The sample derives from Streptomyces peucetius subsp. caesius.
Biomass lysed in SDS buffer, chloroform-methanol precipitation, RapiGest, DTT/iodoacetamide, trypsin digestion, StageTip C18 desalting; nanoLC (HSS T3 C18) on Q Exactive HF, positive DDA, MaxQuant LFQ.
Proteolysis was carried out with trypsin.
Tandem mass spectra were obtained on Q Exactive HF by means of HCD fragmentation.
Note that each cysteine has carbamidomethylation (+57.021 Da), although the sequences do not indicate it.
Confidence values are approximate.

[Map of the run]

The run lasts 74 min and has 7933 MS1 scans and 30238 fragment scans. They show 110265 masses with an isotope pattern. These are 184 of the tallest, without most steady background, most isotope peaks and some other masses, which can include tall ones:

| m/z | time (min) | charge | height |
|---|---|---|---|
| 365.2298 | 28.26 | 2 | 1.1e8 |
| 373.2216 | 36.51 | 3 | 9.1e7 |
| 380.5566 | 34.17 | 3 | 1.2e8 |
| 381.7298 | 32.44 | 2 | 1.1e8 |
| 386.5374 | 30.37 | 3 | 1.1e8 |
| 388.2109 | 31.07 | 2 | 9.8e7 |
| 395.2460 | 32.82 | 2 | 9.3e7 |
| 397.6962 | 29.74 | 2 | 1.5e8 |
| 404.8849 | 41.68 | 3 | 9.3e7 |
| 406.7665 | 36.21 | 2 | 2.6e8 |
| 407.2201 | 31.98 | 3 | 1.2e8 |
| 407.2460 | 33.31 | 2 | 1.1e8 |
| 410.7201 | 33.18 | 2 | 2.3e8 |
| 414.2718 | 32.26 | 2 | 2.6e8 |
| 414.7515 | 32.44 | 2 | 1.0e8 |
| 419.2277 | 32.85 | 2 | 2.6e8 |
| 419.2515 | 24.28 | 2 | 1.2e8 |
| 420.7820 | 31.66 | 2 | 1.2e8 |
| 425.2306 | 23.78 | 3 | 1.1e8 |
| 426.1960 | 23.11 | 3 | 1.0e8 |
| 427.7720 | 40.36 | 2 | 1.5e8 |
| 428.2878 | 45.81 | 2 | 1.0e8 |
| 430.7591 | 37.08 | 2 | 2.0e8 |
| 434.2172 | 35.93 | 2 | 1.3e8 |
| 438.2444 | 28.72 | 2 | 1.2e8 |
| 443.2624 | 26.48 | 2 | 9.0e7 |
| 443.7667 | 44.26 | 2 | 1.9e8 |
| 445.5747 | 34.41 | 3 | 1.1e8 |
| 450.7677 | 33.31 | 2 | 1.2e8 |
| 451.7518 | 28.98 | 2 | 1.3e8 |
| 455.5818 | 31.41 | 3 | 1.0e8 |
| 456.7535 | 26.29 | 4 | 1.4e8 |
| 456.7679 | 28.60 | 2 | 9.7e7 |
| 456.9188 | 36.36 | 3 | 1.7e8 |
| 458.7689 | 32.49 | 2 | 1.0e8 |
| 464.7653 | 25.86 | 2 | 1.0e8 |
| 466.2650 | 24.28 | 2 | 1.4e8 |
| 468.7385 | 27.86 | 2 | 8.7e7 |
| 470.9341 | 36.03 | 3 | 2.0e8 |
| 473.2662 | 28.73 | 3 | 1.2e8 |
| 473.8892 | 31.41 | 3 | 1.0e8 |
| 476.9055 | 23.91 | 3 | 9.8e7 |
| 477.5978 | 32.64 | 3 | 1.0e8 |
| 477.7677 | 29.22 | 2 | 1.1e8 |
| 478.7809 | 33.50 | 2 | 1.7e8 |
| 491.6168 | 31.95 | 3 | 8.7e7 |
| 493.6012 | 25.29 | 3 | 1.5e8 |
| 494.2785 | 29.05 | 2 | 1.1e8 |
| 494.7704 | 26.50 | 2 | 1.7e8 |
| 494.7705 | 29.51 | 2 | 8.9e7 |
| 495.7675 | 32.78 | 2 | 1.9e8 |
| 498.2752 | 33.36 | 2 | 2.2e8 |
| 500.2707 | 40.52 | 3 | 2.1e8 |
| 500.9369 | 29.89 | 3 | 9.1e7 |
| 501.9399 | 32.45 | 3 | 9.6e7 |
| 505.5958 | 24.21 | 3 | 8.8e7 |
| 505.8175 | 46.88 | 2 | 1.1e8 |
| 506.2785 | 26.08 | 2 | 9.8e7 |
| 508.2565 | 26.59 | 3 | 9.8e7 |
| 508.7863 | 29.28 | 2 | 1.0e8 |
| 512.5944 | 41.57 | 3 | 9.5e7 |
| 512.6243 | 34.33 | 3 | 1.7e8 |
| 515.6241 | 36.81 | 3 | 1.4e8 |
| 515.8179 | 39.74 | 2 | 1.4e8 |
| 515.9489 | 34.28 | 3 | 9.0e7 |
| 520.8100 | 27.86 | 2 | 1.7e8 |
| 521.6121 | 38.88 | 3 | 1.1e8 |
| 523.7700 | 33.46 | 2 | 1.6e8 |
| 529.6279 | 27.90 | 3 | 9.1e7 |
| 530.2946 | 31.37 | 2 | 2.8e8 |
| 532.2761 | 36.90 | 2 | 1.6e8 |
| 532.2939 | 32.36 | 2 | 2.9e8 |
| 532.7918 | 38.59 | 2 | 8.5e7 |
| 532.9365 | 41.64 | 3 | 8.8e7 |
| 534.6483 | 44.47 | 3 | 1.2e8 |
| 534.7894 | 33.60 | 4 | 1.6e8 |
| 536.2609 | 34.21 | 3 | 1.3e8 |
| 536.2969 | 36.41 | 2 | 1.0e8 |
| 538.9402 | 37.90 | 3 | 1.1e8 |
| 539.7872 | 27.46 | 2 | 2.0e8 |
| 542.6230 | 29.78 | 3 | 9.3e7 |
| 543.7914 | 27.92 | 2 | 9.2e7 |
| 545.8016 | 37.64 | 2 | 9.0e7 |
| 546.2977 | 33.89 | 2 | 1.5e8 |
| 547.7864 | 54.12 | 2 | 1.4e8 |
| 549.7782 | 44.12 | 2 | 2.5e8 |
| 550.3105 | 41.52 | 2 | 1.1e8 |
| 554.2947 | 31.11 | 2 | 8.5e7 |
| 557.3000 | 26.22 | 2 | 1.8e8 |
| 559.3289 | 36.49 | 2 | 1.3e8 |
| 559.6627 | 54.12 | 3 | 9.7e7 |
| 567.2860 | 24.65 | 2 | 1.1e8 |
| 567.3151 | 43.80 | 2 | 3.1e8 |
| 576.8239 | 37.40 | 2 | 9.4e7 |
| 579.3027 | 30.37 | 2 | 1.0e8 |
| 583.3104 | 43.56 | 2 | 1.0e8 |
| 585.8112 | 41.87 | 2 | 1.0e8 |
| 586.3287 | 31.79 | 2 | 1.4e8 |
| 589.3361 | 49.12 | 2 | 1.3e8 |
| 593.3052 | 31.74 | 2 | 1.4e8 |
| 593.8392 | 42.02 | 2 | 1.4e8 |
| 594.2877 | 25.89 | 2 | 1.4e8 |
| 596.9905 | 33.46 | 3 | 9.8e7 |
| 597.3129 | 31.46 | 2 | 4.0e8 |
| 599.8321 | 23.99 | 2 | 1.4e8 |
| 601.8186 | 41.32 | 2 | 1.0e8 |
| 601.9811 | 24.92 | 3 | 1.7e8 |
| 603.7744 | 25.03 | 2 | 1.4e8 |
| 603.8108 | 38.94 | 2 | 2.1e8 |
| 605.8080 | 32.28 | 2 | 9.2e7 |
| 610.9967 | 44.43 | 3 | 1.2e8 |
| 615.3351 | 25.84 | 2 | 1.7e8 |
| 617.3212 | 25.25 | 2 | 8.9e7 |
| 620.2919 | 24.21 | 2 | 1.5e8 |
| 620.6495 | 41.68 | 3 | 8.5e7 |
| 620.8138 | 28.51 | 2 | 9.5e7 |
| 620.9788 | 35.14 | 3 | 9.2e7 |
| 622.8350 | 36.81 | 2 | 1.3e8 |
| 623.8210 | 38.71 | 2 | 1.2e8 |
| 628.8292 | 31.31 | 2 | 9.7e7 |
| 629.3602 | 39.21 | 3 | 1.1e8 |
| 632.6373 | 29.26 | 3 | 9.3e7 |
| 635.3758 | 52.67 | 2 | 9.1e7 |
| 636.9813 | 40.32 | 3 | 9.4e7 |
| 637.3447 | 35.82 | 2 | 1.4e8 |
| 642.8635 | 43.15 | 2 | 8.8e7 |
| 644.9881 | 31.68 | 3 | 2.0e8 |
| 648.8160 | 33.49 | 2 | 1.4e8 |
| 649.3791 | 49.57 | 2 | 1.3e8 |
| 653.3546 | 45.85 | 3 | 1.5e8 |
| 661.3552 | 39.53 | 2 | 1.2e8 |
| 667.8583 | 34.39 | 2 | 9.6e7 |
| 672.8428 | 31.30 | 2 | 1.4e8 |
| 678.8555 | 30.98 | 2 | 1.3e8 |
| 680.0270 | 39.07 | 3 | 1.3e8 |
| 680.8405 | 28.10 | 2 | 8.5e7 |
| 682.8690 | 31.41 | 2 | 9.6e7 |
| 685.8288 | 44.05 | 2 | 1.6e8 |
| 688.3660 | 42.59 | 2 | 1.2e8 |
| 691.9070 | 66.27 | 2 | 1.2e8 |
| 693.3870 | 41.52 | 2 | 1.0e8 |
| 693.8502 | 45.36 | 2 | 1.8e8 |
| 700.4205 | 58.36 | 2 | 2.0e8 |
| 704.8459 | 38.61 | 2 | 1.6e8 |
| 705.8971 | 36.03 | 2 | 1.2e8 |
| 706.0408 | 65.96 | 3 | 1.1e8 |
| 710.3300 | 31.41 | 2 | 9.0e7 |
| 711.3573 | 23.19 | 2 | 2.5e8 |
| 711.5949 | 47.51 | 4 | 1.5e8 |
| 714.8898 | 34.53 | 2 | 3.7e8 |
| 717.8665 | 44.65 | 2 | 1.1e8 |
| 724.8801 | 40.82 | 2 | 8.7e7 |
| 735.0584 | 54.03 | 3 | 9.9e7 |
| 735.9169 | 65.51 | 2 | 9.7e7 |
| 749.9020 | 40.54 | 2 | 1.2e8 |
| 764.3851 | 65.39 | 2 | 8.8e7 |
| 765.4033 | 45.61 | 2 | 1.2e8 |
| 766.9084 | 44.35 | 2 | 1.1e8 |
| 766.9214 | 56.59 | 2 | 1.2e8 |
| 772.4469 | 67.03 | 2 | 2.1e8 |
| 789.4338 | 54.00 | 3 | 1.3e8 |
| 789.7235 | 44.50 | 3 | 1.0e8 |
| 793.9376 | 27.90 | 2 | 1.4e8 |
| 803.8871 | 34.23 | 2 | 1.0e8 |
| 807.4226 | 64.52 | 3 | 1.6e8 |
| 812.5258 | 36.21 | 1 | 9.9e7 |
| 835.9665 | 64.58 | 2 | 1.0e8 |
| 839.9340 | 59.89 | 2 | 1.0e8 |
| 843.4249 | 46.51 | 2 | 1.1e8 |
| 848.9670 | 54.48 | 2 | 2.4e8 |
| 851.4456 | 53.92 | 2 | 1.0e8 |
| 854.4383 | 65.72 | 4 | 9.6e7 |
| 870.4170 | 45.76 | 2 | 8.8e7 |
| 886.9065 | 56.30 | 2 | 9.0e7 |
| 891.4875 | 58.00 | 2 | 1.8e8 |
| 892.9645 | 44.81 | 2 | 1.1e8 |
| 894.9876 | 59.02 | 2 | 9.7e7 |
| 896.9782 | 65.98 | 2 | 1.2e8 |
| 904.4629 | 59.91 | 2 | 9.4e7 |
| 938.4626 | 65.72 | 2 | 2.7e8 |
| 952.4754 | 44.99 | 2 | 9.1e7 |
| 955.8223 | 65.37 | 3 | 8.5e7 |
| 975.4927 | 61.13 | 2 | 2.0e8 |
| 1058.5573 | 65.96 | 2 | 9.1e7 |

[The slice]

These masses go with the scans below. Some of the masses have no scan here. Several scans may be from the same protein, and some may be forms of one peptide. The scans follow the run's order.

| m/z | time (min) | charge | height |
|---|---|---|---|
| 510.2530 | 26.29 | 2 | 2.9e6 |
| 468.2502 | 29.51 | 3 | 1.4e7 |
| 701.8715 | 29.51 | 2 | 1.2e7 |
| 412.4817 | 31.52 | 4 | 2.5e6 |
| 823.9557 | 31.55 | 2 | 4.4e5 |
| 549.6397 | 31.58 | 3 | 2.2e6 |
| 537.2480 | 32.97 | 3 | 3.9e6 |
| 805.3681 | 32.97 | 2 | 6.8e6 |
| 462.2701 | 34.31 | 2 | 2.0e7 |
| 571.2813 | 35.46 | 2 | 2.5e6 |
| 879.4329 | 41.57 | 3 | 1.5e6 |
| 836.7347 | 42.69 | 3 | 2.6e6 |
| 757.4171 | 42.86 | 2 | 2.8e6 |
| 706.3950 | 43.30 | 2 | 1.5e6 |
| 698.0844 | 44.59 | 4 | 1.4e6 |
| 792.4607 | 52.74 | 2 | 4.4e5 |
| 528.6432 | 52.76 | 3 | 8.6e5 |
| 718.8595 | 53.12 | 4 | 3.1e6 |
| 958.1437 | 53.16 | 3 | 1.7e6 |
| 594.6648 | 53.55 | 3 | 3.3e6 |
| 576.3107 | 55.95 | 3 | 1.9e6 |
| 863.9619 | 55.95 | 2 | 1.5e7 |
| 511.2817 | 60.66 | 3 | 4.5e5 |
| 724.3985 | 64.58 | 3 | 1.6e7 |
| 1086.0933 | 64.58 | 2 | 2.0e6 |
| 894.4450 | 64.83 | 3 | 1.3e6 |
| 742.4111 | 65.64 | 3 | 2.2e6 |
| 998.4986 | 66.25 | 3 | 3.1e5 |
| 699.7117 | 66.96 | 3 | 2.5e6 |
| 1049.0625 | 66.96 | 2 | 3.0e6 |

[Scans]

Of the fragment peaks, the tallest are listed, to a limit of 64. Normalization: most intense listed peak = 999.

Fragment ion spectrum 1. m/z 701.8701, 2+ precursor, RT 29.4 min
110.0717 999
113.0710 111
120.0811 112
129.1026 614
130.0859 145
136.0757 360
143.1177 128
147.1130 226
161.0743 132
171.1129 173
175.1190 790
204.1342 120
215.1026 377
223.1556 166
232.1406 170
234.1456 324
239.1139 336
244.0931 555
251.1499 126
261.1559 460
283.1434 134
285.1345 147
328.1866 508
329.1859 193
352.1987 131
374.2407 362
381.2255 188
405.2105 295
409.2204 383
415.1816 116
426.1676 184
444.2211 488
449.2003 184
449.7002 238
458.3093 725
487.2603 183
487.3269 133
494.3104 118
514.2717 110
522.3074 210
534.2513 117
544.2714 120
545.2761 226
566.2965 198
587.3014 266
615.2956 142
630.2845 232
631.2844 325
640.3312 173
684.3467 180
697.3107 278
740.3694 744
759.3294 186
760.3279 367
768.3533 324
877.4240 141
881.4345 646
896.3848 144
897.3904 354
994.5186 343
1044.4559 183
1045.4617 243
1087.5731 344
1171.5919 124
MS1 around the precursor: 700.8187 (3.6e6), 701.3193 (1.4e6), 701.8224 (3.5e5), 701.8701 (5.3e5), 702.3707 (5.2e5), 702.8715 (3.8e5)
Annotated peaks: 147.11 y1, 234.15 y2, 405.21 y4, 534.25 y5, 697.31 y6, 768.35 y7, 881.43 y8, 994.52 y9, 566.30 y10++, 171.11 b2, 409.22 b4, 522.31 b5, 129.10 y1-H2O, 130.09 y1-NH3, 143.12 a2, 381.23 a4, 494.31 a5, 352.20 THI internal, 110.07 immonium H, 136.08 immonium Y
Candidate: VATHILAYEGNSK
Match confidence: high
Probably mixed in: GDALFHEGEPGDR, 2+, precursor 700.32. Ions: 175.12 y1, 244.09 b3, 444.22 y4, 630.28 y6, 759.33 y7, 896.38 y8

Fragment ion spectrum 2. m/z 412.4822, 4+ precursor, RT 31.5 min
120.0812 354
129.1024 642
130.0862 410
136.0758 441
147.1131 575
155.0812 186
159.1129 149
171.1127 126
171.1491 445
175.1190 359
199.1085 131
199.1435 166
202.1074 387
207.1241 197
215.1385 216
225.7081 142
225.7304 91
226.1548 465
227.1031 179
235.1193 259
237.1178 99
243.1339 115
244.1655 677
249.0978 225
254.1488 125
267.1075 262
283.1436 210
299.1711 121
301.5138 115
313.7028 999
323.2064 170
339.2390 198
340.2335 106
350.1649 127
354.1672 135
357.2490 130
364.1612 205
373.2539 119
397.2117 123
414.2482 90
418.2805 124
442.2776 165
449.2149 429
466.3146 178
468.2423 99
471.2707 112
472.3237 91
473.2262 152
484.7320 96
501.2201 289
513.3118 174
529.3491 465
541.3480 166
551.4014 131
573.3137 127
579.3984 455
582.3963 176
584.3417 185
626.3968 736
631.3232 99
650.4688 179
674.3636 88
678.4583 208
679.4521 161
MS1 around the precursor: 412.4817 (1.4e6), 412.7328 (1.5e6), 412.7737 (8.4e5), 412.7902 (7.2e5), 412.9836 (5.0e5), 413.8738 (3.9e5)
Annotated peaks: 147.11 y1, 244.17 y2, 357.25 y3, 582.40 y5, 679.45 y6, 267.11 b2, 364.16 b3, 501.22 b4, 449.21 b8++, 484.73 b9++, 129.10 y1-H2O, 130.09 y1-NH3, 226.15 y2-H2O, 339.24 y3-H2O, 249.10 b2-H2O, 473.23 a4, 323.21 PPK internal, 468.24 PELGA internal, 631.32 PHPELG internal
Candidate: (ac)-SHPHPELGAPPKLPK
Match confidence: high

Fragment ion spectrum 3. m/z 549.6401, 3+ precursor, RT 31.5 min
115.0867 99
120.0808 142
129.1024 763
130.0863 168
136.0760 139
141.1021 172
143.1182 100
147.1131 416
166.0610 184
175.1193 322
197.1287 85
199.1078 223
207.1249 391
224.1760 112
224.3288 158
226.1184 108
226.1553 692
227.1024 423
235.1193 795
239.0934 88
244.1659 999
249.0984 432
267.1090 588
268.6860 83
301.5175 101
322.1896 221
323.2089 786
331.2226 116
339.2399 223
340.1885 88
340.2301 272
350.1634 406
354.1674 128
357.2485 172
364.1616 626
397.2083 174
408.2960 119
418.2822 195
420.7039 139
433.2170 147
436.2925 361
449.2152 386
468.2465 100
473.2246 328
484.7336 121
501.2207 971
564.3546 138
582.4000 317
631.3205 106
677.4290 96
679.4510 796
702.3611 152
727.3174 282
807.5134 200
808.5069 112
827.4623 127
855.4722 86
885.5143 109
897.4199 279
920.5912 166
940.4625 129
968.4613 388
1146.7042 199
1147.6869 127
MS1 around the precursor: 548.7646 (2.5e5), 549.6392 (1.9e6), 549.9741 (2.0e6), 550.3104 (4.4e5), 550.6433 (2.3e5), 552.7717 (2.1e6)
Same neutral mass as scan 2, in a different charge state and at about the same time. Recurring here: scan 2's b4, b8++, b9++, y1, y2, y3, y5 and y6.
Annotated peaks: 147.11 y1, 244.17 y2, 357.25 y3, 582.40 y5, 679.45 y6, 340.23 y6++, 807.51 y8, 920.59 y9, 267.11 b2, 364.16 b3, 501.22 b4, 727.32 b6, 420.70 b7++, 897.42 b8, 449.22 b8++, 968.46 b9, 484.73 b9++, 129.10 y1-H2O, 130.09 y1-NH3, 226.16 y2-H2O, 339.24 y3-H2O, 249.10 b2-H2O, 473.22 a4, 940.46 a9, 199.11 PE-CO internal, 207.12 HP-CO internal, 226.12 GAP internal, 227.10 PE internal, 235.12 HP internal, 323.21 PPK internal, 340.19 PEL internal, 397.21 PELG internal, 436.29 PPKL internal, 468.25 PELGA internal, 631.32 PHPELG internal
Candidate: (ac)-SHPHPELGAPPKLPK
Match confidence: high

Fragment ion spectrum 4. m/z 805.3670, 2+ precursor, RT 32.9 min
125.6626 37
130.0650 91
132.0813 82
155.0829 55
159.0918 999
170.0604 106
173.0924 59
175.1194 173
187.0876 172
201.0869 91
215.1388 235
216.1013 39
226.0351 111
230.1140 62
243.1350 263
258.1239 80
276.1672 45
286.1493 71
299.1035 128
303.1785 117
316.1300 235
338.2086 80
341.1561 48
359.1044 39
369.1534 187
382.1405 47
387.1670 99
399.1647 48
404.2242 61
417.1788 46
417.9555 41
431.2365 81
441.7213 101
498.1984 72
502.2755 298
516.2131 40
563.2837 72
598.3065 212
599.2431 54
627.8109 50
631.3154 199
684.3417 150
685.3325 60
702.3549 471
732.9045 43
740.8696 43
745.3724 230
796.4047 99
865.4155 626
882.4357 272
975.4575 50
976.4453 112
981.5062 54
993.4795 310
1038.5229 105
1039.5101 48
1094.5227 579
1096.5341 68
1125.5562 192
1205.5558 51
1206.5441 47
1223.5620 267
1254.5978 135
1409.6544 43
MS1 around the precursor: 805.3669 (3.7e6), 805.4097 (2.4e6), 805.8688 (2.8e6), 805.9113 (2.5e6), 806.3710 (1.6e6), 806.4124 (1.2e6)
Annotated peaks: 175.12 y1, 303.18 y2, 431.24 y3, 502.28 y4, 631.32 y5, 702.35 y6, 865.42 y7, 993.48 y8, 1094.52 y9, 1223.56 y10, 1409.65 y11, 201.09 b2, 387.17 b3, 516.21 b4, 286.15 y2-NH3, 684.34 y6-H2O, 685.33 y6-NH3, 975.46 y8-H2O, 976.45 y8-NH3, 1205.56 y10-H2O, 1206.54 y10-NH3, 369.15 b3-H2O, 498.20 b4-H2O, 599.24 b5-H2O, 173.09 a2, 230.11 TQ internal, 258.12 AW internal, 316.13 WE internal, 399.16 WET-H2O internal, 417.18 WET internal, 159.09 immonium W
Candidate: EAWETQYAEAQQR
Match confidence: high
Probably mixed in: ELLESGVHFGHQTR, 2+, precursor 805.41. Ions: 243.14 b2, 276.17 y2, 404.22 y3, 598.31 y5, 745.37 y6, 882.44 y7, 981.51 y8, 1038.52 y9, 1125.56 y10, 1254.60 y11

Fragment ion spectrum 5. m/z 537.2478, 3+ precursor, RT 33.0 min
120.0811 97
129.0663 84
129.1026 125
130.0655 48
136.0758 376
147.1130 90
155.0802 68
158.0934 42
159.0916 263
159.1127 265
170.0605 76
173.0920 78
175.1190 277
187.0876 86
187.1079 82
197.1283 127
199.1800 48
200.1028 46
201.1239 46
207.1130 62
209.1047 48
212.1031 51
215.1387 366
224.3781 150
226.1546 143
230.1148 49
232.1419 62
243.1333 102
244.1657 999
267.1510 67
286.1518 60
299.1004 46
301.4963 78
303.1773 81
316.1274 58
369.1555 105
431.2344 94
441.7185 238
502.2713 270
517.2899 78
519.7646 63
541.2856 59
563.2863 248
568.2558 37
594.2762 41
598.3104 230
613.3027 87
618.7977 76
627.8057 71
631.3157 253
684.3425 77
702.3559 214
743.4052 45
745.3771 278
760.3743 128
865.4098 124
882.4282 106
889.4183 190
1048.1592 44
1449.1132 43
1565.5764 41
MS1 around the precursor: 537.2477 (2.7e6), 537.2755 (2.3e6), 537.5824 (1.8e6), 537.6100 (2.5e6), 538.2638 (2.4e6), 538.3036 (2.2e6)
The same neutral mass as scan 4, in a different charge state and at about the same time. The peaks in common include scan 4's y1, y2, y3, y4, y5, y6 and y7.
Annotated peaks: 175.12 y1, 303.18 y2, 431.23 y3, 502.27 y4, 631.32 y5, 702.36 y6, 865.41 y7, 158.09 y1-NH3, 286.15 y2-NH3, 613.30 y5-H2O, 684.34 y6-H2O, 369.16 b3-H2O, 173.09 a2, 136.08 immonium Y, 159.09 immonium W
Candidate: EAWETQYAEAQQR
Match confidence: high

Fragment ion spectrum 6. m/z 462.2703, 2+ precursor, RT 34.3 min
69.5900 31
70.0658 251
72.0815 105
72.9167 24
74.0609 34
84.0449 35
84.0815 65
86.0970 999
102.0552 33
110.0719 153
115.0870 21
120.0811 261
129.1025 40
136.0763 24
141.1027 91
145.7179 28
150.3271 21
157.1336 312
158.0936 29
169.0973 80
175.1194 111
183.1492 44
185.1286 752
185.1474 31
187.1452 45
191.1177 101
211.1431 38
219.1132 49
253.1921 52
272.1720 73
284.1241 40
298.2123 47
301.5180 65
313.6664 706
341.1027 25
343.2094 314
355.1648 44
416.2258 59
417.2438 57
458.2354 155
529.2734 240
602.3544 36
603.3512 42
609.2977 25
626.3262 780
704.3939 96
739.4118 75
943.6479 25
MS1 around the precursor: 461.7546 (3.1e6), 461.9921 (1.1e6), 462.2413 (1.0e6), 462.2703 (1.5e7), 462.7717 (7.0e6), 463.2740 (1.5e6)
Annotated peaks: 175.12 y1, 272.17 y2, 739.41 y6, 185.13 b2, 158.09 y1-NH3, 157.13 a2, 70.07 immonium P, 84.04 immonium E-H2O, 86.10 immonium L/I, 102.06 immonium E
Candidate: LAEQLPPR
Match confidence: medium

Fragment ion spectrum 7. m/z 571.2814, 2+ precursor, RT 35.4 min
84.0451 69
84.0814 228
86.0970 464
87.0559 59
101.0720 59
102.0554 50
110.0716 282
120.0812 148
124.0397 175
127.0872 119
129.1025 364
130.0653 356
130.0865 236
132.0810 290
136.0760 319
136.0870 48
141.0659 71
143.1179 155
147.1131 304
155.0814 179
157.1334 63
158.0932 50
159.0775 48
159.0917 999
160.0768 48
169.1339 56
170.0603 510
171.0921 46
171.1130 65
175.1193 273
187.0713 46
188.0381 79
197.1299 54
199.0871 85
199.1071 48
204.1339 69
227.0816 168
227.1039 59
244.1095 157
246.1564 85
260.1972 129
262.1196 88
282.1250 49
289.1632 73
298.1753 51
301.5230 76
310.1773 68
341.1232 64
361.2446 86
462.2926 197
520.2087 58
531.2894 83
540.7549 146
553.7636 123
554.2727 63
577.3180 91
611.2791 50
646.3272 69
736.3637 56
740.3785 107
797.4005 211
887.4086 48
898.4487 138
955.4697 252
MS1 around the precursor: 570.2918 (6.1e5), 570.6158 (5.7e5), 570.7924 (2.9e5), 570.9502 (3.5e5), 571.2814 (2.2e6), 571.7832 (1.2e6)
Annotated peaks: 147.11 y1, 260.20 y2, 361.24 y3, 462.29 y4, 577.32 y5, 289.16 y5++, 740.38 y6, 797.40 y7, 898.45 y8, 955.47 y9, 244.11 b2, 129.10 y1-H2O, 130.09 y1-NH3, 141.07 GT-H2O internal, 159.08 GT internal, 84.08 immonium K-NH3, 86.10 immonium L/I, 136.08 immonium Y, 159.09 immonium W
Candidate: WGTGYDTTLK
Match confidence: high

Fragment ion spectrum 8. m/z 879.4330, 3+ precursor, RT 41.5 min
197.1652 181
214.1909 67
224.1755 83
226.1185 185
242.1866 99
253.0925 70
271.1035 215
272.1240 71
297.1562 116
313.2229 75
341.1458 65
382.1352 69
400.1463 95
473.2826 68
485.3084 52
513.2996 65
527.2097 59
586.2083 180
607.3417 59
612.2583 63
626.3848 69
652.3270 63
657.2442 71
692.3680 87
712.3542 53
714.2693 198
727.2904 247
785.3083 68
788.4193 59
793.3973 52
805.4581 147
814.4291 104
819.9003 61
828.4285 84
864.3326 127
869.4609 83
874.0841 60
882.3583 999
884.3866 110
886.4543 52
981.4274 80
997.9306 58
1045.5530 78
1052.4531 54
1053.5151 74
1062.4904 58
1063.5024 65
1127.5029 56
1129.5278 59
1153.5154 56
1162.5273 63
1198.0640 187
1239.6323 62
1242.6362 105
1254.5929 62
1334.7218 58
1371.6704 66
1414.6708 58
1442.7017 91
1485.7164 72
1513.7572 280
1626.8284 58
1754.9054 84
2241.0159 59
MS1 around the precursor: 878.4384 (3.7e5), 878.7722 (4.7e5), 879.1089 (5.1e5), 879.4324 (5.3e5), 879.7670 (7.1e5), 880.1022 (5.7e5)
Annotated peaks: 271.10 y2, 400.15 y3, 586.21 y5, 657.24 y6, 714.27 y7, 785.31 y8, 882.36 y9, 981.43 y10, 1052.45 y11, 1153.52 y12, 819.90 y16++, 1062.49 y20++, 1162.53 y22++, 1198.06 y23++, 1254.59 y24++, 242.19 b2, 313.22 b3, 513.30 b5, 626.38 b6, 869.46 b8, 828.43 b15++, 1754.91 b16, 253.09 y2-H2O, 382.14 y3-H2O, 864.33 y9-H2O, 224.18 b2-H2O, 1045.55 b21-H2O++, 214.19 a2, 485.31 a5, 226.12 PAG internal, 272.12 AAE internal, 297.16 PAGA internal
Candidate: KIAAEIQDETDRLTAVPAGAGEEDH
Match confidence: high

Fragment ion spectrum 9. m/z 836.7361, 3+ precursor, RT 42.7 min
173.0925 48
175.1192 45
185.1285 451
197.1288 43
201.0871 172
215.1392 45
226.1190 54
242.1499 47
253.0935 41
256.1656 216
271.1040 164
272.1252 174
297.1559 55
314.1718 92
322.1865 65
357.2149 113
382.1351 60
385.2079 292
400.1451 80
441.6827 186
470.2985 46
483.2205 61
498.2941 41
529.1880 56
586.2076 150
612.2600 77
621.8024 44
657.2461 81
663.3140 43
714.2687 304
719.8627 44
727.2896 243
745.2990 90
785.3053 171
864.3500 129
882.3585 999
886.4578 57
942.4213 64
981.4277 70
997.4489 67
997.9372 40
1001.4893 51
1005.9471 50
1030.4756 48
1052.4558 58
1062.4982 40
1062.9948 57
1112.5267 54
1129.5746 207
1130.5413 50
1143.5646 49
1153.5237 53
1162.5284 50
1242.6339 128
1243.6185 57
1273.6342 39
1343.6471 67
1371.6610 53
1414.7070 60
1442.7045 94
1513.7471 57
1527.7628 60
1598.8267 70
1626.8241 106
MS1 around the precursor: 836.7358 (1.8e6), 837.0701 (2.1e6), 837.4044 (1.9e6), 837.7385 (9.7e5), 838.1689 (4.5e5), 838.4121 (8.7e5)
Compared with scan 8, this peptide measures about 128.09 Da lighter. Shared peaks include scan 8's y6, y7, y8, y9, y10, y11, y20++ and y22++. Shifted by that mass: that scan's b3 to 185.13 (b2 here), b5 to 385.21 (b4 here), b6 to 498.29 (b5 here), b16 to 1626.82 (b15 here).
Annotated peaks: 271.10 y2, 400.15 y3, 529.19 y4, 586.21 y5, 657.25 y6, 714.27 y7, 785.31 y8, 882.36 y9, 441.68 y9++, 981.43 y10, 1052.46 y11, 1005.95 y19++, 1062.50 y20++, 1162.53 y22++, 185.13 b2, 256.17 b3, 385.21 b4, 498.29 b5, 621.80 b11++, 1527.76 b14, 1626.82 b15, 253.09 y2-H2O, 382.14 y3-H2O, 864.35 y9-H2O, 997.45 y19-NH3++, 719.86 b13-H2O++, 357.21 a4, 470.30 a5, 1598.83 a15, 173.09 TA internal, 197.13 VP internal, 201.09 AE internal, 215.14 LT internal, 226.12 PAG internal, 242.15 IQ internal, 272.13 AAE internal, 297.16 PAGA internal, 314.17 AEI internal, 483.22 PAGAGE internal, 1062.99 y20++ 13C
Candidate: IAAEIQDETDRLTAVPAGAGEEDH
Match confidence: high

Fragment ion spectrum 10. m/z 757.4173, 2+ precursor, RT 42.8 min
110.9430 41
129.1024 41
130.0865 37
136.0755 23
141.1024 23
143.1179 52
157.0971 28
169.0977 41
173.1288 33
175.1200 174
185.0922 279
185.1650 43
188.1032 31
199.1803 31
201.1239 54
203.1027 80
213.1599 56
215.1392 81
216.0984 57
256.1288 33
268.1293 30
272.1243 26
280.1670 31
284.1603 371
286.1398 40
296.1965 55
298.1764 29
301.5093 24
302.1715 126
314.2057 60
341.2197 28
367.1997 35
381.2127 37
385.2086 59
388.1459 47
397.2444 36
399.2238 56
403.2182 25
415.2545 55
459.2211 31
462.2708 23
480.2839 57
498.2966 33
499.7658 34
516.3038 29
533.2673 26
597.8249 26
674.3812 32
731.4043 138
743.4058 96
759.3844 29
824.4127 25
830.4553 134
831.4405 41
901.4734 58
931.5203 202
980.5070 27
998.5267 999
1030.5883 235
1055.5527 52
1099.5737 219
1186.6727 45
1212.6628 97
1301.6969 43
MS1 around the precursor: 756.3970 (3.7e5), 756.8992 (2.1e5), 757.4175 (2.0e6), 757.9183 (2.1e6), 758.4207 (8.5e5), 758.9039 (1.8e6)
Annotated peaks: 175.12 y1, 533.27 y5, 743.41 y7, 901.47 y9, 998.53 y10, 499.77 y10++, 1099.57 y11, 1212.66 y12, 203.10 b2, 302.17 b3, 415.25 b4, 516.30 b5, 980.51 y10-H2O, 597.82 y12-H2O++, 185.09 b2-H2O, 284.16 b3-H2O, 397.24 b4-H2O, 498.30 b5-H2O, 141.10 PA-CO internal, 169.10 PA internal, 173.13 TV-CO internal, 185.17 VL-CO internal, 201.12 TV internal, 213.16 VL internal, 215.14 LT internal, 256.13 PAS internal, 280.17 SPL-H2O internal, 296.20 TVL-H2O internal, 298.18 SPL internal, 314.21 TVL internal, 399.22 SPLT internal
Candidate: TTVLTPASPLTAADR
Match confidence: high

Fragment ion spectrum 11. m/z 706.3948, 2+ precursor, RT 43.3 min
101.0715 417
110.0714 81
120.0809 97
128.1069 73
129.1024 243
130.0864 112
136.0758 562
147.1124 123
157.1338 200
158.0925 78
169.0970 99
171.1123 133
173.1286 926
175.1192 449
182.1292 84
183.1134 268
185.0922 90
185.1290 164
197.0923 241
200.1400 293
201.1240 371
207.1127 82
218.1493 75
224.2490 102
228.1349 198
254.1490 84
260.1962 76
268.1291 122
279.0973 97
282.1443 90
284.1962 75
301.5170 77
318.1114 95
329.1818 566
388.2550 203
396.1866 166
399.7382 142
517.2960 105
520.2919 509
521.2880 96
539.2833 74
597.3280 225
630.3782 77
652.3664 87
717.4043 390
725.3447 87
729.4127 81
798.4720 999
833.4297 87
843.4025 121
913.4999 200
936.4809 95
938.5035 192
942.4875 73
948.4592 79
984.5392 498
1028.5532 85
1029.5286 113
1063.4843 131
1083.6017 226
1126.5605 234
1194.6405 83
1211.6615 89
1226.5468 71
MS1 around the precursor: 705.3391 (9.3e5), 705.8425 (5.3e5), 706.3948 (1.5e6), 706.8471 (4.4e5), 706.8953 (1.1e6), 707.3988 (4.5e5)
Annotated peaks: 147.11 y1, 260.20 y2, 388.26 y4, 517.30 y5, 630.38 y6, 798.47 y8, 399.74 y8++, 913.50 y9, 984.54 y10, 1083.60 y11, 1211.66 y12, 201.12 b2, 329.18 b3, 129.10 y1-H2O, 130.09 y1-NH3, 1194.64 y12-NH3, 597.33 y12-H2O++, 183.11 b2-H2O, 173.13 a2, 157.13 AL-CO internal, 169.10 PA internal, 171.11 VA internal, 185.13 AL internal, 200.14 VQ-CO internal, 228.13 VQ internal, 539.28 PALEGA internal, 101.07 immonium Q
Candidate: TVQVADPALEGALK
Match confidence: high

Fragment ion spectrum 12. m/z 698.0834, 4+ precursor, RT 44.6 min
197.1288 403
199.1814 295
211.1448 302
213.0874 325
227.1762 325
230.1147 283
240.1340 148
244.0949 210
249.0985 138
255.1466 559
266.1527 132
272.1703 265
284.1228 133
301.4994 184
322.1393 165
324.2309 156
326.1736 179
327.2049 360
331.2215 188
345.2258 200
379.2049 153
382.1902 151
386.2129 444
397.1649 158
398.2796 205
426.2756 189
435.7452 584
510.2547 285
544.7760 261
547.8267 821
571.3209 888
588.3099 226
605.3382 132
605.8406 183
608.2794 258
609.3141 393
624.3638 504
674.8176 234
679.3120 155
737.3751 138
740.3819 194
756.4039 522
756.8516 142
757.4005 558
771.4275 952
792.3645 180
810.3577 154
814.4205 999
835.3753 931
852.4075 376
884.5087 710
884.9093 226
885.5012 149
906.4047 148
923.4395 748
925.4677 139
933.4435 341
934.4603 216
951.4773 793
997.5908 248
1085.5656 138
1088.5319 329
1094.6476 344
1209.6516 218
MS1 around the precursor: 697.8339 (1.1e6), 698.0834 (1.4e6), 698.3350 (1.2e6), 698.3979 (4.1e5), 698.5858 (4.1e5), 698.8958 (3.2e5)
Annotated peaks: 345.23 y3, 571.32 y5, 757.40 y6, 379.20 y6++, 814.42 y7, 951.48 y8, 1088.53 y9, 544.78 y9++, 674.82 y11++, 835.38 y14++, 884.91 y15++, 933.44 y16++, 382.19 b3, 510.25 b4, 609.31 b5, 737.38 b7, 852.41 b8, 923.44 b9, 740.38 y6-NH3, 934.46 y8-NH3, 906.40 b9-NH3, 197.13 PV internal, 244.09 GAD internal, 284.12 DAP internal, 322.14 SAY internal, 397.16 MHQ internal
Candidate: IMHQVGADAPVSAYMEHHGWPEAVR as its M+1 isotope
Match confidence: high

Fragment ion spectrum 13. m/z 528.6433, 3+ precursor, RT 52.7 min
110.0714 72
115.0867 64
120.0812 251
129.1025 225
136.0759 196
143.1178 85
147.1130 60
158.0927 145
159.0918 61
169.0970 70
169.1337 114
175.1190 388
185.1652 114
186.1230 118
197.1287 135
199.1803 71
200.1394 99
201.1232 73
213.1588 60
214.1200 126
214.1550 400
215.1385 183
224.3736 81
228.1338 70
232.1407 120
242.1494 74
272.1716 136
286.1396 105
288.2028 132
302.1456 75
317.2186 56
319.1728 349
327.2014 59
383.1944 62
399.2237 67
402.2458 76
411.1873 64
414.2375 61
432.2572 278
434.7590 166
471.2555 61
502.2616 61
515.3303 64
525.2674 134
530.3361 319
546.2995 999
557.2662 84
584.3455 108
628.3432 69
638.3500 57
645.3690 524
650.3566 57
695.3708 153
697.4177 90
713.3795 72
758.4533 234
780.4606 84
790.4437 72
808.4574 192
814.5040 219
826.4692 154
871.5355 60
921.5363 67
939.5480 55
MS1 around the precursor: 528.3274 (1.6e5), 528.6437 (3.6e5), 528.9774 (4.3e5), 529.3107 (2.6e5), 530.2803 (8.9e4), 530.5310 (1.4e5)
Annotated peaks: 175.12 y1, 232.14 y2, 319.17 y3, 432.26 y4, 546.30 y5, 645.37 y6, 758.45 y7, 871.54 y8, 713.38 b7, 826.47 b8, 939.55 b9, 158.09 y1-NH3, 302.15 y3-NH3, 628.34 y6-NH3, 525.27 b5-H2O, 695.37 b7-H2O, 808.46 b8-H2O, 921.54 b9-H2O, 215.14 a2, 185.17 LV-CO internal, 186.12 GK internal, 200.14 NL-CO internal, 201.12 LS internal, 213.16 LV internal, 214.12 VN internal, 228.13 NL internal, 286.14 DGL internal, 327.20 LVN internal, 399.22 DGLI internal, 414.24 LGKD internal
Candidate: ELGKDGLILVNLSGR
Match confidence: high

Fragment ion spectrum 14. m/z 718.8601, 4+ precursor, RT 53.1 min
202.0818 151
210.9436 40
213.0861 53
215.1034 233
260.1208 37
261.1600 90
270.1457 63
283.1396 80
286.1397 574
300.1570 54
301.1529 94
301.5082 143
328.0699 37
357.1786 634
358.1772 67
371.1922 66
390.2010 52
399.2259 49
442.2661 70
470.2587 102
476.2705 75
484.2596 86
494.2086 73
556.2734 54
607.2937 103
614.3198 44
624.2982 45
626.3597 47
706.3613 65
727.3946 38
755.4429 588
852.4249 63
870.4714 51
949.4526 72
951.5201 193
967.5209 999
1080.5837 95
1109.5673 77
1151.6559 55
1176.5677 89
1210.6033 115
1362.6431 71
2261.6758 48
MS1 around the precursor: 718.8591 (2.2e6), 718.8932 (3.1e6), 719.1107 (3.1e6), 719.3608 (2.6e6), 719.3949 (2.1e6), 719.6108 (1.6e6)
Annotated peaks: 494.21 y4, 607.29 y5, 706.36 y6, 949.45 y8, 1176.57 y11, 1362.64 y12, 202.08 b2, 301.15 b3, 283.14 b3-H2O
Candidate: NSVTGTVEARPNNAVWGGLNEVLHSHN
Match confidence: fairly high
Probably mixed in: DVAALPDPVGEVVR, 2+, precursor 718.89. Ions: 215.10 b2, 286.14 b3, 357.18 b4, 470.26 b5, 755.44 y7, 870.47 y8, 967.52 y9

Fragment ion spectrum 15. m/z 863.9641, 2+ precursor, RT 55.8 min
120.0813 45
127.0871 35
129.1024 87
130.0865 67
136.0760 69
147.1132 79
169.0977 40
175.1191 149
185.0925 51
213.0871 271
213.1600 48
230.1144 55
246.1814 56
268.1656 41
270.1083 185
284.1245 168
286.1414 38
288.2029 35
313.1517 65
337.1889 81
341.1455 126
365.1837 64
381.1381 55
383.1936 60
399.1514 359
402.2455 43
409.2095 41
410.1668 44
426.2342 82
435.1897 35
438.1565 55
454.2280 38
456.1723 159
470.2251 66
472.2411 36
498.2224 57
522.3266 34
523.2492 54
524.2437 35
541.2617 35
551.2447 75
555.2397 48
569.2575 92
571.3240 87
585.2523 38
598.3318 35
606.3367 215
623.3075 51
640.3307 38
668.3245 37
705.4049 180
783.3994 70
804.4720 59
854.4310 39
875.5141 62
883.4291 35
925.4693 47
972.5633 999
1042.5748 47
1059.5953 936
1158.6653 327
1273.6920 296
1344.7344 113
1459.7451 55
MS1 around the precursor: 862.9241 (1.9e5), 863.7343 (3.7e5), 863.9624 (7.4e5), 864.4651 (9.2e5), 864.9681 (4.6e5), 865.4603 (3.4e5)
Annotated peaks: 175.12 y1, 288.20 y2, 402.25 y3, 606.34 y5, 705.40 y6, 804.47 y7, 875.51 y8, 972.56 y9, 1059.60 y10, 1158.67 y11, 1273.69 y12, 1344.73 y13, 1459.75 y14, 268.17 b3, 383.19 b4, 454.23 b5, 569.26 b6, 668.32 b7, 1042.57 y10-NH3, 571.32 y11-NH3++, 365.18 b4-H2O, 551.24 b6-H2O, 426.23 a5, 541.26 a6, 640.33 a7, 169.10 PA internal, 185.09 SP internal, 213.09 PD internal, 270.11 GPD internal, 284.12 PDA internal, 286.14 ADV internal, 341.15 GPDA internal, 399.15 PDAD internal, 498.22 PDADV internal, 585.25 PDADVS internal, 120.08 immonium F
Candidate: LGPDADVSPAVVGFNLR
Match confidence: high

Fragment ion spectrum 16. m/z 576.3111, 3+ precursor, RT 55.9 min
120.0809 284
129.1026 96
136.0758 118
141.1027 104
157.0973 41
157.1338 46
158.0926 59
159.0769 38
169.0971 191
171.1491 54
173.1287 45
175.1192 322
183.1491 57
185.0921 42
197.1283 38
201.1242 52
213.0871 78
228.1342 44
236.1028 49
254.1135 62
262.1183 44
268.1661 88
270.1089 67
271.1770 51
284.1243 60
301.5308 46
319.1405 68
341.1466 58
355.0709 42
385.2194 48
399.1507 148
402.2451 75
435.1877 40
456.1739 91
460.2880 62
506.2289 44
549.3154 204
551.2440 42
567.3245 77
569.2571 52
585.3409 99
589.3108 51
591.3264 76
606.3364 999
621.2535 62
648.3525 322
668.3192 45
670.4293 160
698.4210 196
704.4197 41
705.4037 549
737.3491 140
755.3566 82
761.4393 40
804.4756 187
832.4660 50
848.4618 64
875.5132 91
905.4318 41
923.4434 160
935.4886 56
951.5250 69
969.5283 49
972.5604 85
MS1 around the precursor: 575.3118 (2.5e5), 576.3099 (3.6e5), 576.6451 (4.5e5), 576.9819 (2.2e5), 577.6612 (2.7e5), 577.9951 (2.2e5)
Same neutral mass as scan 15, in a different charge state and at about the same time. Recurring here: that scan's b7, y1, y3, y5, y6, y7, y8 and y9.
Annotated peaks: 175.12 y1, 402.25 y3, 549.32 y4, 606.34 y5, 705.40 y6, 804.48 y7, 875.51 y8, 972.56 y9, 268.17 b3, 569.26 b6, 668.32 b7, 755.36 b8, 923.44 b10, 158.09 y1-NH3, 271.18 y2-NH3, 385.22 y3-NH3, 589.31 y5-NH3, 551.24 b6-H2O, 737.35 b8-H2O, 905.43 b10-H2O, 129.10 VG-CO internal, 141.10 PA-CO internal, 157.10 VG internal, 169.10 PA internal, 185.09 SP internal, 213.09 PD internal, 228.13 NL internal, 262.12 FN internal, 270.11 GPD internal, 284.12 PDA internal, 319.14 GFN internal, 341.15 GPDA internal, 399.15 PDAD internal, 120.08 immonium F
Candidate: LGPDADVSPAVVGFNLR
Match confidence: high

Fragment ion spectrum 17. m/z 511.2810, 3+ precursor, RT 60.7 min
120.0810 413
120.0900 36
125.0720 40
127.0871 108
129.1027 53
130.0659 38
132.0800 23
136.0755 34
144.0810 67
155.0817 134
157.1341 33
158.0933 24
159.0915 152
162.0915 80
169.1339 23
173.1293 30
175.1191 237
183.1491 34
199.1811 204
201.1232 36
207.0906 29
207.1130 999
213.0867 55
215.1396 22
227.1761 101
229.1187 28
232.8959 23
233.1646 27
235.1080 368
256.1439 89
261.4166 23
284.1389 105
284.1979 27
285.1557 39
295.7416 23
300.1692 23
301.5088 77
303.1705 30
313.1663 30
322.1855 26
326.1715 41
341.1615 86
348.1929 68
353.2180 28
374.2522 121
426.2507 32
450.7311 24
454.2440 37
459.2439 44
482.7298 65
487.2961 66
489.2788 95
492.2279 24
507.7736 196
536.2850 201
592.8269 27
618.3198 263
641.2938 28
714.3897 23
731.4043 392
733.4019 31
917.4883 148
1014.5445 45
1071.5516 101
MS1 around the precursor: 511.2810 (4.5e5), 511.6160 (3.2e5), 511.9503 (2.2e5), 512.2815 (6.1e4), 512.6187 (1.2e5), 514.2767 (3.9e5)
Annotated peaks: 175.12 y1, 374.25 y3, 489.28 y4, 618.32 y5, 731.40 y6, 917.49 y7, 459.24 y7++, 1014.54 y8, 507.77 y8++, 1071.55 y9, 536.29 y9++, 592.83 y10++, 235.11 b2, 348.19 b3, 158.09 y1-NH3, 450.73 y7-NH3++, 207.11 a2, 127.09 GP-CO internal, 155.08 GP internal, 199.18 LL-CO internal, 227.18 LL internal, 256.14 PW-CO internal, 284.14 PW internal, 284.20 LLG internal, 300.17 WL internal, 341.16 GPW internal, 454.24 LGPW internal, 641.29 PWLED internal, 120.08 immonium F, 159.09 immonium W
Candidate: SFLLGPWLEDAKR
Match confidence: high

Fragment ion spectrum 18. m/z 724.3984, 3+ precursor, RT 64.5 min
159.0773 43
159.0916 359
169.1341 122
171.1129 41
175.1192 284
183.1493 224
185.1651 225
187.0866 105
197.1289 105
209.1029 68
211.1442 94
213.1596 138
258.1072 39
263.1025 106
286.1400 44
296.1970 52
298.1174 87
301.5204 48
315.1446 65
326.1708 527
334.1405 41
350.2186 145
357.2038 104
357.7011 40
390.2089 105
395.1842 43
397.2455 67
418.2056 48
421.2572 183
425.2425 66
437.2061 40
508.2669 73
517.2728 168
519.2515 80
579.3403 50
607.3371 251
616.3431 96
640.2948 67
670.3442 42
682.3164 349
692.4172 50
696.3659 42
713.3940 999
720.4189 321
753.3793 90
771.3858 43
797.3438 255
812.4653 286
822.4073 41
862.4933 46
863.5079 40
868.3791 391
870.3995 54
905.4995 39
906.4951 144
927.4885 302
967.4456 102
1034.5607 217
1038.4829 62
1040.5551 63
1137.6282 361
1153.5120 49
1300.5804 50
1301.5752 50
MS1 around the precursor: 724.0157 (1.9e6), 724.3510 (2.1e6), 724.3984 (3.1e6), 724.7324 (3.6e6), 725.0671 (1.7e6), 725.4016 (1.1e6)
Annotated peaks: 175.12 y1, 418.21 y3, 517.27 y4, 616.34 y5, 713.39 y6, 357.20 y6++, 812.47 y7, 927.49 y8, 1137.63 y10, 213.16 b2, 350.22 b3, 421.26 b4, 607.34 b5, 720.42 b6, 906.50 b7, 1034.56 b8, 696.37 y6-NH3, 185.17 a2, 579.34 a5, 169.13 VP-CO internal, 183.15 PL-CO internal, 197.13 VP internal, 209.10 HA internal, 211.14 PL internal, 296.20 VPV internal, 315.14 WQ internal, 326.17 PLD internal, 395.18 HAW internal, 425.24 PLDV internal, 508.27 HAWL internal, 159.09 immonium W
Candidate: IVHAWLWQPLDVPVVQDR
Match confidence: high

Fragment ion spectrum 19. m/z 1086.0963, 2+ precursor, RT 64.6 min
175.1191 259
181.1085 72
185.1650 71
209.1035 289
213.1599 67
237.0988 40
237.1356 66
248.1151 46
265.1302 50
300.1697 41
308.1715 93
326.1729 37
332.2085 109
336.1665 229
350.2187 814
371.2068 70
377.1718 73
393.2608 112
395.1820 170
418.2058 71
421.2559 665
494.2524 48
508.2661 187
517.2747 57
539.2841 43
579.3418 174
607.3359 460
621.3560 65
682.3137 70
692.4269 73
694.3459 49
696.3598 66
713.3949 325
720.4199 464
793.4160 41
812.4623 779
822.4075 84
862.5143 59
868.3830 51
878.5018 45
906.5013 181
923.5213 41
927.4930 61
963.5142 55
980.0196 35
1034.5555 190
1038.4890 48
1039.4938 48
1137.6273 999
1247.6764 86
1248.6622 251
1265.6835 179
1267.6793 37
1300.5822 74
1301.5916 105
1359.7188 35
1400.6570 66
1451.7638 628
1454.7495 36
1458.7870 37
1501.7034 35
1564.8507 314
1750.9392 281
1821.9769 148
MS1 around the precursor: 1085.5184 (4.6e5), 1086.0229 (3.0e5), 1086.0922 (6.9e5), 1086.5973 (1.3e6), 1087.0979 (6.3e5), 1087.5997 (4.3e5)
The same neutral mass as scan 18, at another charge and at about the same time. Recurring here: that scan's b8, y1, y3, y4, y6, y7, y8 and y10.
Annotated peaks: 175.12 y1, 418.21 y3, 517.27 y4, 713.39 y6, 812.46 y7, 927.49 y8, 1137.63 y10, 1265.68 y11, 1451.76 y12, 1564.85 y13, 1750.94 y14, 1821.98 y15, 980.02 y16++, 213.16 b2, 350.22 b3, 421.26 b4, 607.34 b5, 720.42 b6, 906.50 b7, 1034.56 b8, 1359.72 b11, 1458.79 b12, 696.36 y6-NH3, 1247.68 y11-H2O, 1248.66 y11-NH3, 332.21 b3-H2O, 185.17 a2, 393.26 a4, 579.34 a5, 692.43 a6, 878.50 a7, 181.11 HA-CO internal, 209.10 HA internal, 237.14 VH internal, 300.17 WL internal, 308.17 VHA internal, 326.17 PLD internal, 371.21 AWL internal, 395.18 HAW internal, 494.25 VHAW internal, 508.27 HAWL internal, 539.28 PVVQD internal
Candidate: IVHAWLWQPLDVPVVQDR
Match confidence: high
Probably mixed in: IVAADAETVFDAVADYENTR, 2+, precursor 1085.52. Ions: 682.31 y5, 868.38 y7, 1038.49 y9, 1300.58 y11

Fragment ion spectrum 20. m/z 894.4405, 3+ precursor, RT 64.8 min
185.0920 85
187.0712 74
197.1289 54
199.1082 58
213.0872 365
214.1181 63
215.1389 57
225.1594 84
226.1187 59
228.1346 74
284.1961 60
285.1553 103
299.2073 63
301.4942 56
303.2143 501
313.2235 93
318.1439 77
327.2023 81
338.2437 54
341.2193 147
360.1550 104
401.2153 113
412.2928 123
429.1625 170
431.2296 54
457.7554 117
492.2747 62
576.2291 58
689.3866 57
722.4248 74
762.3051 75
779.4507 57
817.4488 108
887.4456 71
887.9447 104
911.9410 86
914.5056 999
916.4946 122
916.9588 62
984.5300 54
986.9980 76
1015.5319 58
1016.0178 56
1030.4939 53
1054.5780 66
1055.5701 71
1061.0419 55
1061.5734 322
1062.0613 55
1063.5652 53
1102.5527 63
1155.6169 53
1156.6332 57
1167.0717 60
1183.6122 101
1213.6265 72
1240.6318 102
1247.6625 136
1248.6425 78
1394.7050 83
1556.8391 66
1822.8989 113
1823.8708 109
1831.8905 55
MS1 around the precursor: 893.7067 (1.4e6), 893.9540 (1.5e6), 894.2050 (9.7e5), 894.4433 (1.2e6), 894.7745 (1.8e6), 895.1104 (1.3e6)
Annotated peaks: 303.21 y2, 689.39 y6, 817.45 y8, 914.51 y9, 457.76 y9++, 1061.57 y10, 1247.66 y11, 1394.71 y12, 1822.90 y16, 911.94 y16++, 284.20 b3, 341.22 b4, 401.22 y3-NH3, 313.22 a4, 185.09 PD-CO internal, 187.07 AD internal, 213.09 PD internal, 226.12 PGA internal, 429.16 PDTD internal, 576.23 PDTDF internal, 762.31 PDTDFW internal
Candidate: GLLGVSCTAPDTDFWFPGASLADKR
Match confidence: fairly high

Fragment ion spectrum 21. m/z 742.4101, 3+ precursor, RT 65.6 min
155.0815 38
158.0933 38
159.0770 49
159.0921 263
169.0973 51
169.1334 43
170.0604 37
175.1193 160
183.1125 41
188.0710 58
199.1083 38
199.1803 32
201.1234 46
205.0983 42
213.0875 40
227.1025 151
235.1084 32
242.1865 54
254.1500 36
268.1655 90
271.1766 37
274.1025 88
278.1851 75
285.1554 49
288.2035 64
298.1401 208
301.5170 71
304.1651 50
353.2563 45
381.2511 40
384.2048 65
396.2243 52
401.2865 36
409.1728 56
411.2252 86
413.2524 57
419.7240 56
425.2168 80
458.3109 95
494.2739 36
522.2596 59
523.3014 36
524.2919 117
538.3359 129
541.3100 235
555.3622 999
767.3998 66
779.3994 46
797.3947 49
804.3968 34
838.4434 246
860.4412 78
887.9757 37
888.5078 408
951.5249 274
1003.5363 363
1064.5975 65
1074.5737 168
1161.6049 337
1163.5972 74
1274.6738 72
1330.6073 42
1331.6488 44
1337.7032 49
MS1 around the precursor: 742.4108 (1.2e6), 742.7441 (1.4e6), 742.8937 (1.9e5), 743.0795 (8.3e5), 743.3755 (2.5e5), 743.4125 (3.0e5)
Annotated peaks: 175.12 y1, 288.20 y2, 401.29 y3, 458.31 y4, 555.36 y5, 278.19 y5++, 888.51 y7, 1003.54 y8, 1074.57 y9, 1161.60 y10, 413.25 b4, 541.31 b5, 767.40 b7, 384.20 b7++, 838.44 b8, 419.72 b8++, 951.52 b9, 1064.60 b10, 1337.70 b13, 158.09 y1-NH3, 271.18 y2-NH3, 538.34 y5-NH3, 396.22 b4-NH3, 523.30 b5-H2O, 155.08 PG internal, 159.08 SA internal, 183.11 LS-H2O internal, 199.11 PE-CO internal, 201.12 LS internal, 227.10 PE internal, 268.17 PGL internal, 274.10 SAD internal, 285.16 NAV internal, 298.14 PEA internal, 381.25 PGLI internal, 411.23 PEAL internal, 159.09 immonium W
Candidate: KNAVQPEALLSADFWPGLIR
Match confidence: high

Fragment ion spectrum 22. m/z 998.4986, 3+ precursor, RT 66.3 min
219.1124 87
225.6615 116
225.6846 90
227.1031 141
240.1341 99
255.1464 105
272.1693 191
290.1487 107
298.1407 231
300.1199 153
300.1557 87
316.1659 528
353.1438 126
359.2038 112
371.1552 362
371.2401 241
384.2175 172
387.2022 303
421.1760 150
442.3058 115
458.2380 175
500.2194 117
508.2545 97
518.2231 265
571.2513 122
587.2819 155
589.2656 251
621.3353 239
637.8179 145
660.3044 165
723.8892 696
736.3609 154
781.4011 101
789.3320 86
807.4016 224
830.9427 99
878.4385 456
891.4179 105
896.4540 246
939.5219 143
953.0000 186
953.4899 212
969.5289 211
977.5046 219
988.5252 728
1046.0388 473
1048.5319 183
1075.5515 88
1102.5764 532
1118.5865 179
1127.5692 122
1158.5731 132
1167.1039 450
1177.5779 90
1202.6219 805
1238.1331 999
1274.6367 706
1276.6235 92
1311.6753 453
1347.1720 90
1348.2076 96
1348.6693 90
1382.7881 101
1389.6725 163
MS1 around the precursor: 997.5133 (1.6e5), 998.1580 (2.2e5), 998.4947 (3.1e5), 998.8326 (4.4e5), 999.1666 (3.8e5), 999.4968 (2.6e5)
Annotated peaks: 272.17 y2, 371.24 y3, 969.53 y9, 723.89 y13++, 781.40 y14++, 830.94 y15++, 896.45 y16++, 953.00 y17++, 988.53 y18++, 1046.04 y19++, 1102.58 y20++, 1167.10 y21++, 1202.62 y22++, 1238.13 y23++, 1311.68 y24++, 1347.17 y25++, 300.12 b3, 371.16 b4, 518.22 b5, 589.27 b6, 660.30 b7, 789.33 b8, 255.15 y2-NH3, 384.22 y7-H2O++, 1158.57 y21-NH3++, 353.14 b4-H2O, 500.22 b5-H2O, 571.25 b6-H2O, 219.11 AF internal, 290.15 AFA internal, 300.16 LDA internal, 316.17 PAF internal, 387.20 PAFA internal, 458.24 PAFAA internal, 587.28 PAFAAE internal
Candidate: SDPAFAAELDALMVDYTGRPSALTEVPR as its M+1 isotope
Match confidence: high

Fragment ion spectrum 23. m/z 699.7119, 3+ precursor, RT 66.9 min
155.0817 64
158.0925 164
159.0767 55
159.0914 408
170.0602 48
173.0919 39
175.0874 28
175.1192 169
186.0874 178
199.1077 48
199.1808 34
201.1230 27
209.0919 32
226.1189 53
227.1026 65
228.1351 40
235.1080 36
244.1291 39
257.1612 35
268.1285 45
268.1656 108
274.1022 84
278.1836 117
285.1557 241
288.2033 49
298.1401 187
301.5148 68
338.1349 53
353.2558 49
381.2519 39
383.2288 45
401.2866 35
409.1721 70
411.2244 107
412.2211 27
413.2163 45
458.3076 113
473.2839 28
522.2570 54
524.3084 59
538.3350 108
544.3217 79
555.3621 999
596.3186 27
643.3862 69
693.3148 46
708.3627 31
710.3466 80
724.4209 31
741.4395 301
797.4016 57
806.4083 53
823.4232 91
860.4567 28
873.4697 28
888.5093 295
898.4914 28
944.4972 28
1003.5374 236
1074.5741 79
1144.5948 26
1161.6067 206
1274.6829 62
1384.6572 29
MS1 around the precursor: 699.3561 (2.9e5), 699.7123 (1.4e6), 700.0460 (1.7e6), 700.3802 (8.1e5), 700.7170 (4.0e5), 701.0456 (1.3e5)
Compared with scan 21, this peptide measures about 128.09 Da lighter. Recurring here: scan 21's y3, y4, y5, y5++, y7, y8, y9 and y10. Shifted by that mass: that scan's b4 to 285.16 (b3 here), b5 to 413.22 (b4 here), b8 to 710.35 (b7 here), b9 to 823.42 (b8 here).
Annotated peaks: 175.12 y1, 288.20 y2, 401.29 y3, 458.31 y4, 555.36 y5, 278.18 y5++, 741.44 y6, 888.51 y7, 1003.54 y8, 1074.57 y9, 1161.61 y10, 1274.68 y11, 186.09 b2, 285.16 b3, 413.22 b4, 710.35 b7, 823.42 b8, 538.34 y5-NH3, 724.42 y6-NH3, 268.13 b3-NH3, 693.31 b7-NH3, 806.41 b8-NH3, 158.09 a2, 257.16 a3, 155.08 PG internal, 159.08 SA internal, 199.11 PE-CO internal, 201.12 LS internal, 209.09 PE-H2O internal, 226.12 QP internal, 227.10 PE internal, 228.14 VQ internal, 268.17 PGL internal, 274.10 SAD internal, 298.14 PEA internal, 381.25 PGLI internal, 411.22 PEAL internal, 524.31 PEALL internal, 159.09 immonium W
Candidate: NAVQPEALLSADFWPGLIR
Match confidence: high

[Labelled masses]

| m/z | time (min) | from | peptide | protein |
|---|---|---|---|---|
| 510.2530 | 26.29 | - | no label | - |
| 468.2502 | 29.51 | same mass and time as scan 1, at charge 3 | VATHILAYEGNSK | - |
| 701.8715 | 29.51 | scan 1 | VATHILAYEGNSK | - |
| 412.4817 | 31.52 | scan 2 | (ac)-SHPHPELGAPPKLPK | - |
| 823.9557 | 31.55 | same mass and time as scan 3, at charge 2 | (ac)-SHPHPELGAPPKLPK | - |
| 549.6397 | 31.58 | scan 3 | (ac)-SHPHPELGAPPKLPK | - |
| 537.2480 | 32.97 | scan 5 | EAWETQYAEAQQR | - |
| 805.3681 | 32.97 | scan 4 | EAWETQYAEAQQR | - |
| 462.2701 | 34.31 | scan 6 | LAEQLPPR (uncertain) | - |
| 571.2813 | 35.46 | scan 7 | WGTGYDTTLK | - |
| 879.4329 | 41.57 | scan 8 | KIAAEIQDETDRLTAVPAGAGEEDH | DUF7455 domain-containing protein (A0ABY6ID09) |
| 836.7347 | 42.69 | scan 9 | IAAEIQDETDRLTAVPAGAGEEDH | DUF7455 domain-containing protein (A0ABY6ID09) |
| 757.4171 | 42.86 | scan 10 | TTVLTPASPLTAADR | DUF7455 domain-containing protein (A0ABY6ID09) |
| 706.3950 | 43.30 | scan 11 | TVQVADPALEGALK | - |
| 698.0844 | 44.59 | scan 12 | IMHQVGADAPVSAYMEHHGWPEAVR as its M+1 isotope | - |
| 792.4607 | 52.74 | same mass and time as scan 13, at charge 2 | ELGKDGLILVNLSGR | trpB |
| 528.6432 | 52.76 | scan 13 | ELGKDGLILVNLSGR | trpB |
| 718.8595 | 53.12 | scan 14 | NSVTGTVEARPNNAVWGGLNEVLHSHN | - |
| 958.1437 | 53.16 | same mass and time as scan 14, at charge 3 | NSVTGTVEARPNNAVWGGLNEVLHSHN | - |
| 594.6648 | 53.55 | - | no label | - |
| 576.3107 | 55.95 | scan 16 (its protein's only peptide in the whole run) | LGPDADVSPAVVGFNLR | YbhB/YbcL family Raf kinase inhibitor-like protein (A0ABY6I546) (rests on one peptide) |
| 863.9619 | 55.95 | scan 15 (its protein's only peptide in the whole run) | LGPDADVSPAVVGFNLR | YbhB/YbcL family Raf kinase inhibitor-like protein (A0ABY6I546) (rests on one peptide) |
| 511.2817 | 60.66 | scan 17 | SFLLGPWLEDAKR | - |
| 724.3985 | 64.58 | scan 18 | IVHAWLWQPLDVPVVQDR | - |
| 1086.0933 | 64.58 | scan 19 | IVHAWLWQPLDVPVVQDR | - |
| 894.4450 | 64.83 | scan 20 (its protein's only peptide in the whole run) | GLLGVSCTAPDTDFWFPGASLADKR | DUF5719 family protein (A0ABY6I901) (rests on one peptide) |
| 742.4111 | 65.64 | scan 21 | KNAVQPEALLSADFWPGLIR | - |
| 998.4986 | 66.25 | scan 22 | SDPAFAAELDALMVDYTGRPSALTEVPR as its M+1 isotope | trpB |
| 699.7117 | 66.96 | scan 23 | NAVQPEALLSADFWPGLIR | - |
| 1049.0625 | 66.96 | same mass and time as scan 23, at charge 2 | NAVQPEALLSADFWPGLIR | - |

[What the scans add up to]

- Scans 8, 9 and 10: 3 peptides of DUF7455 domain-containing protein (OGH68_27805, A0ABY6ID09). These scans cover residues 2-16 and 52-76 of its 76 residues.
- Scans 13 and 22: 2 peptides of Tryptophan synthase beta chain (trpB, A0ABY6I3M5). These scans cover residues 49-76 and 377-391 of its 430 residues.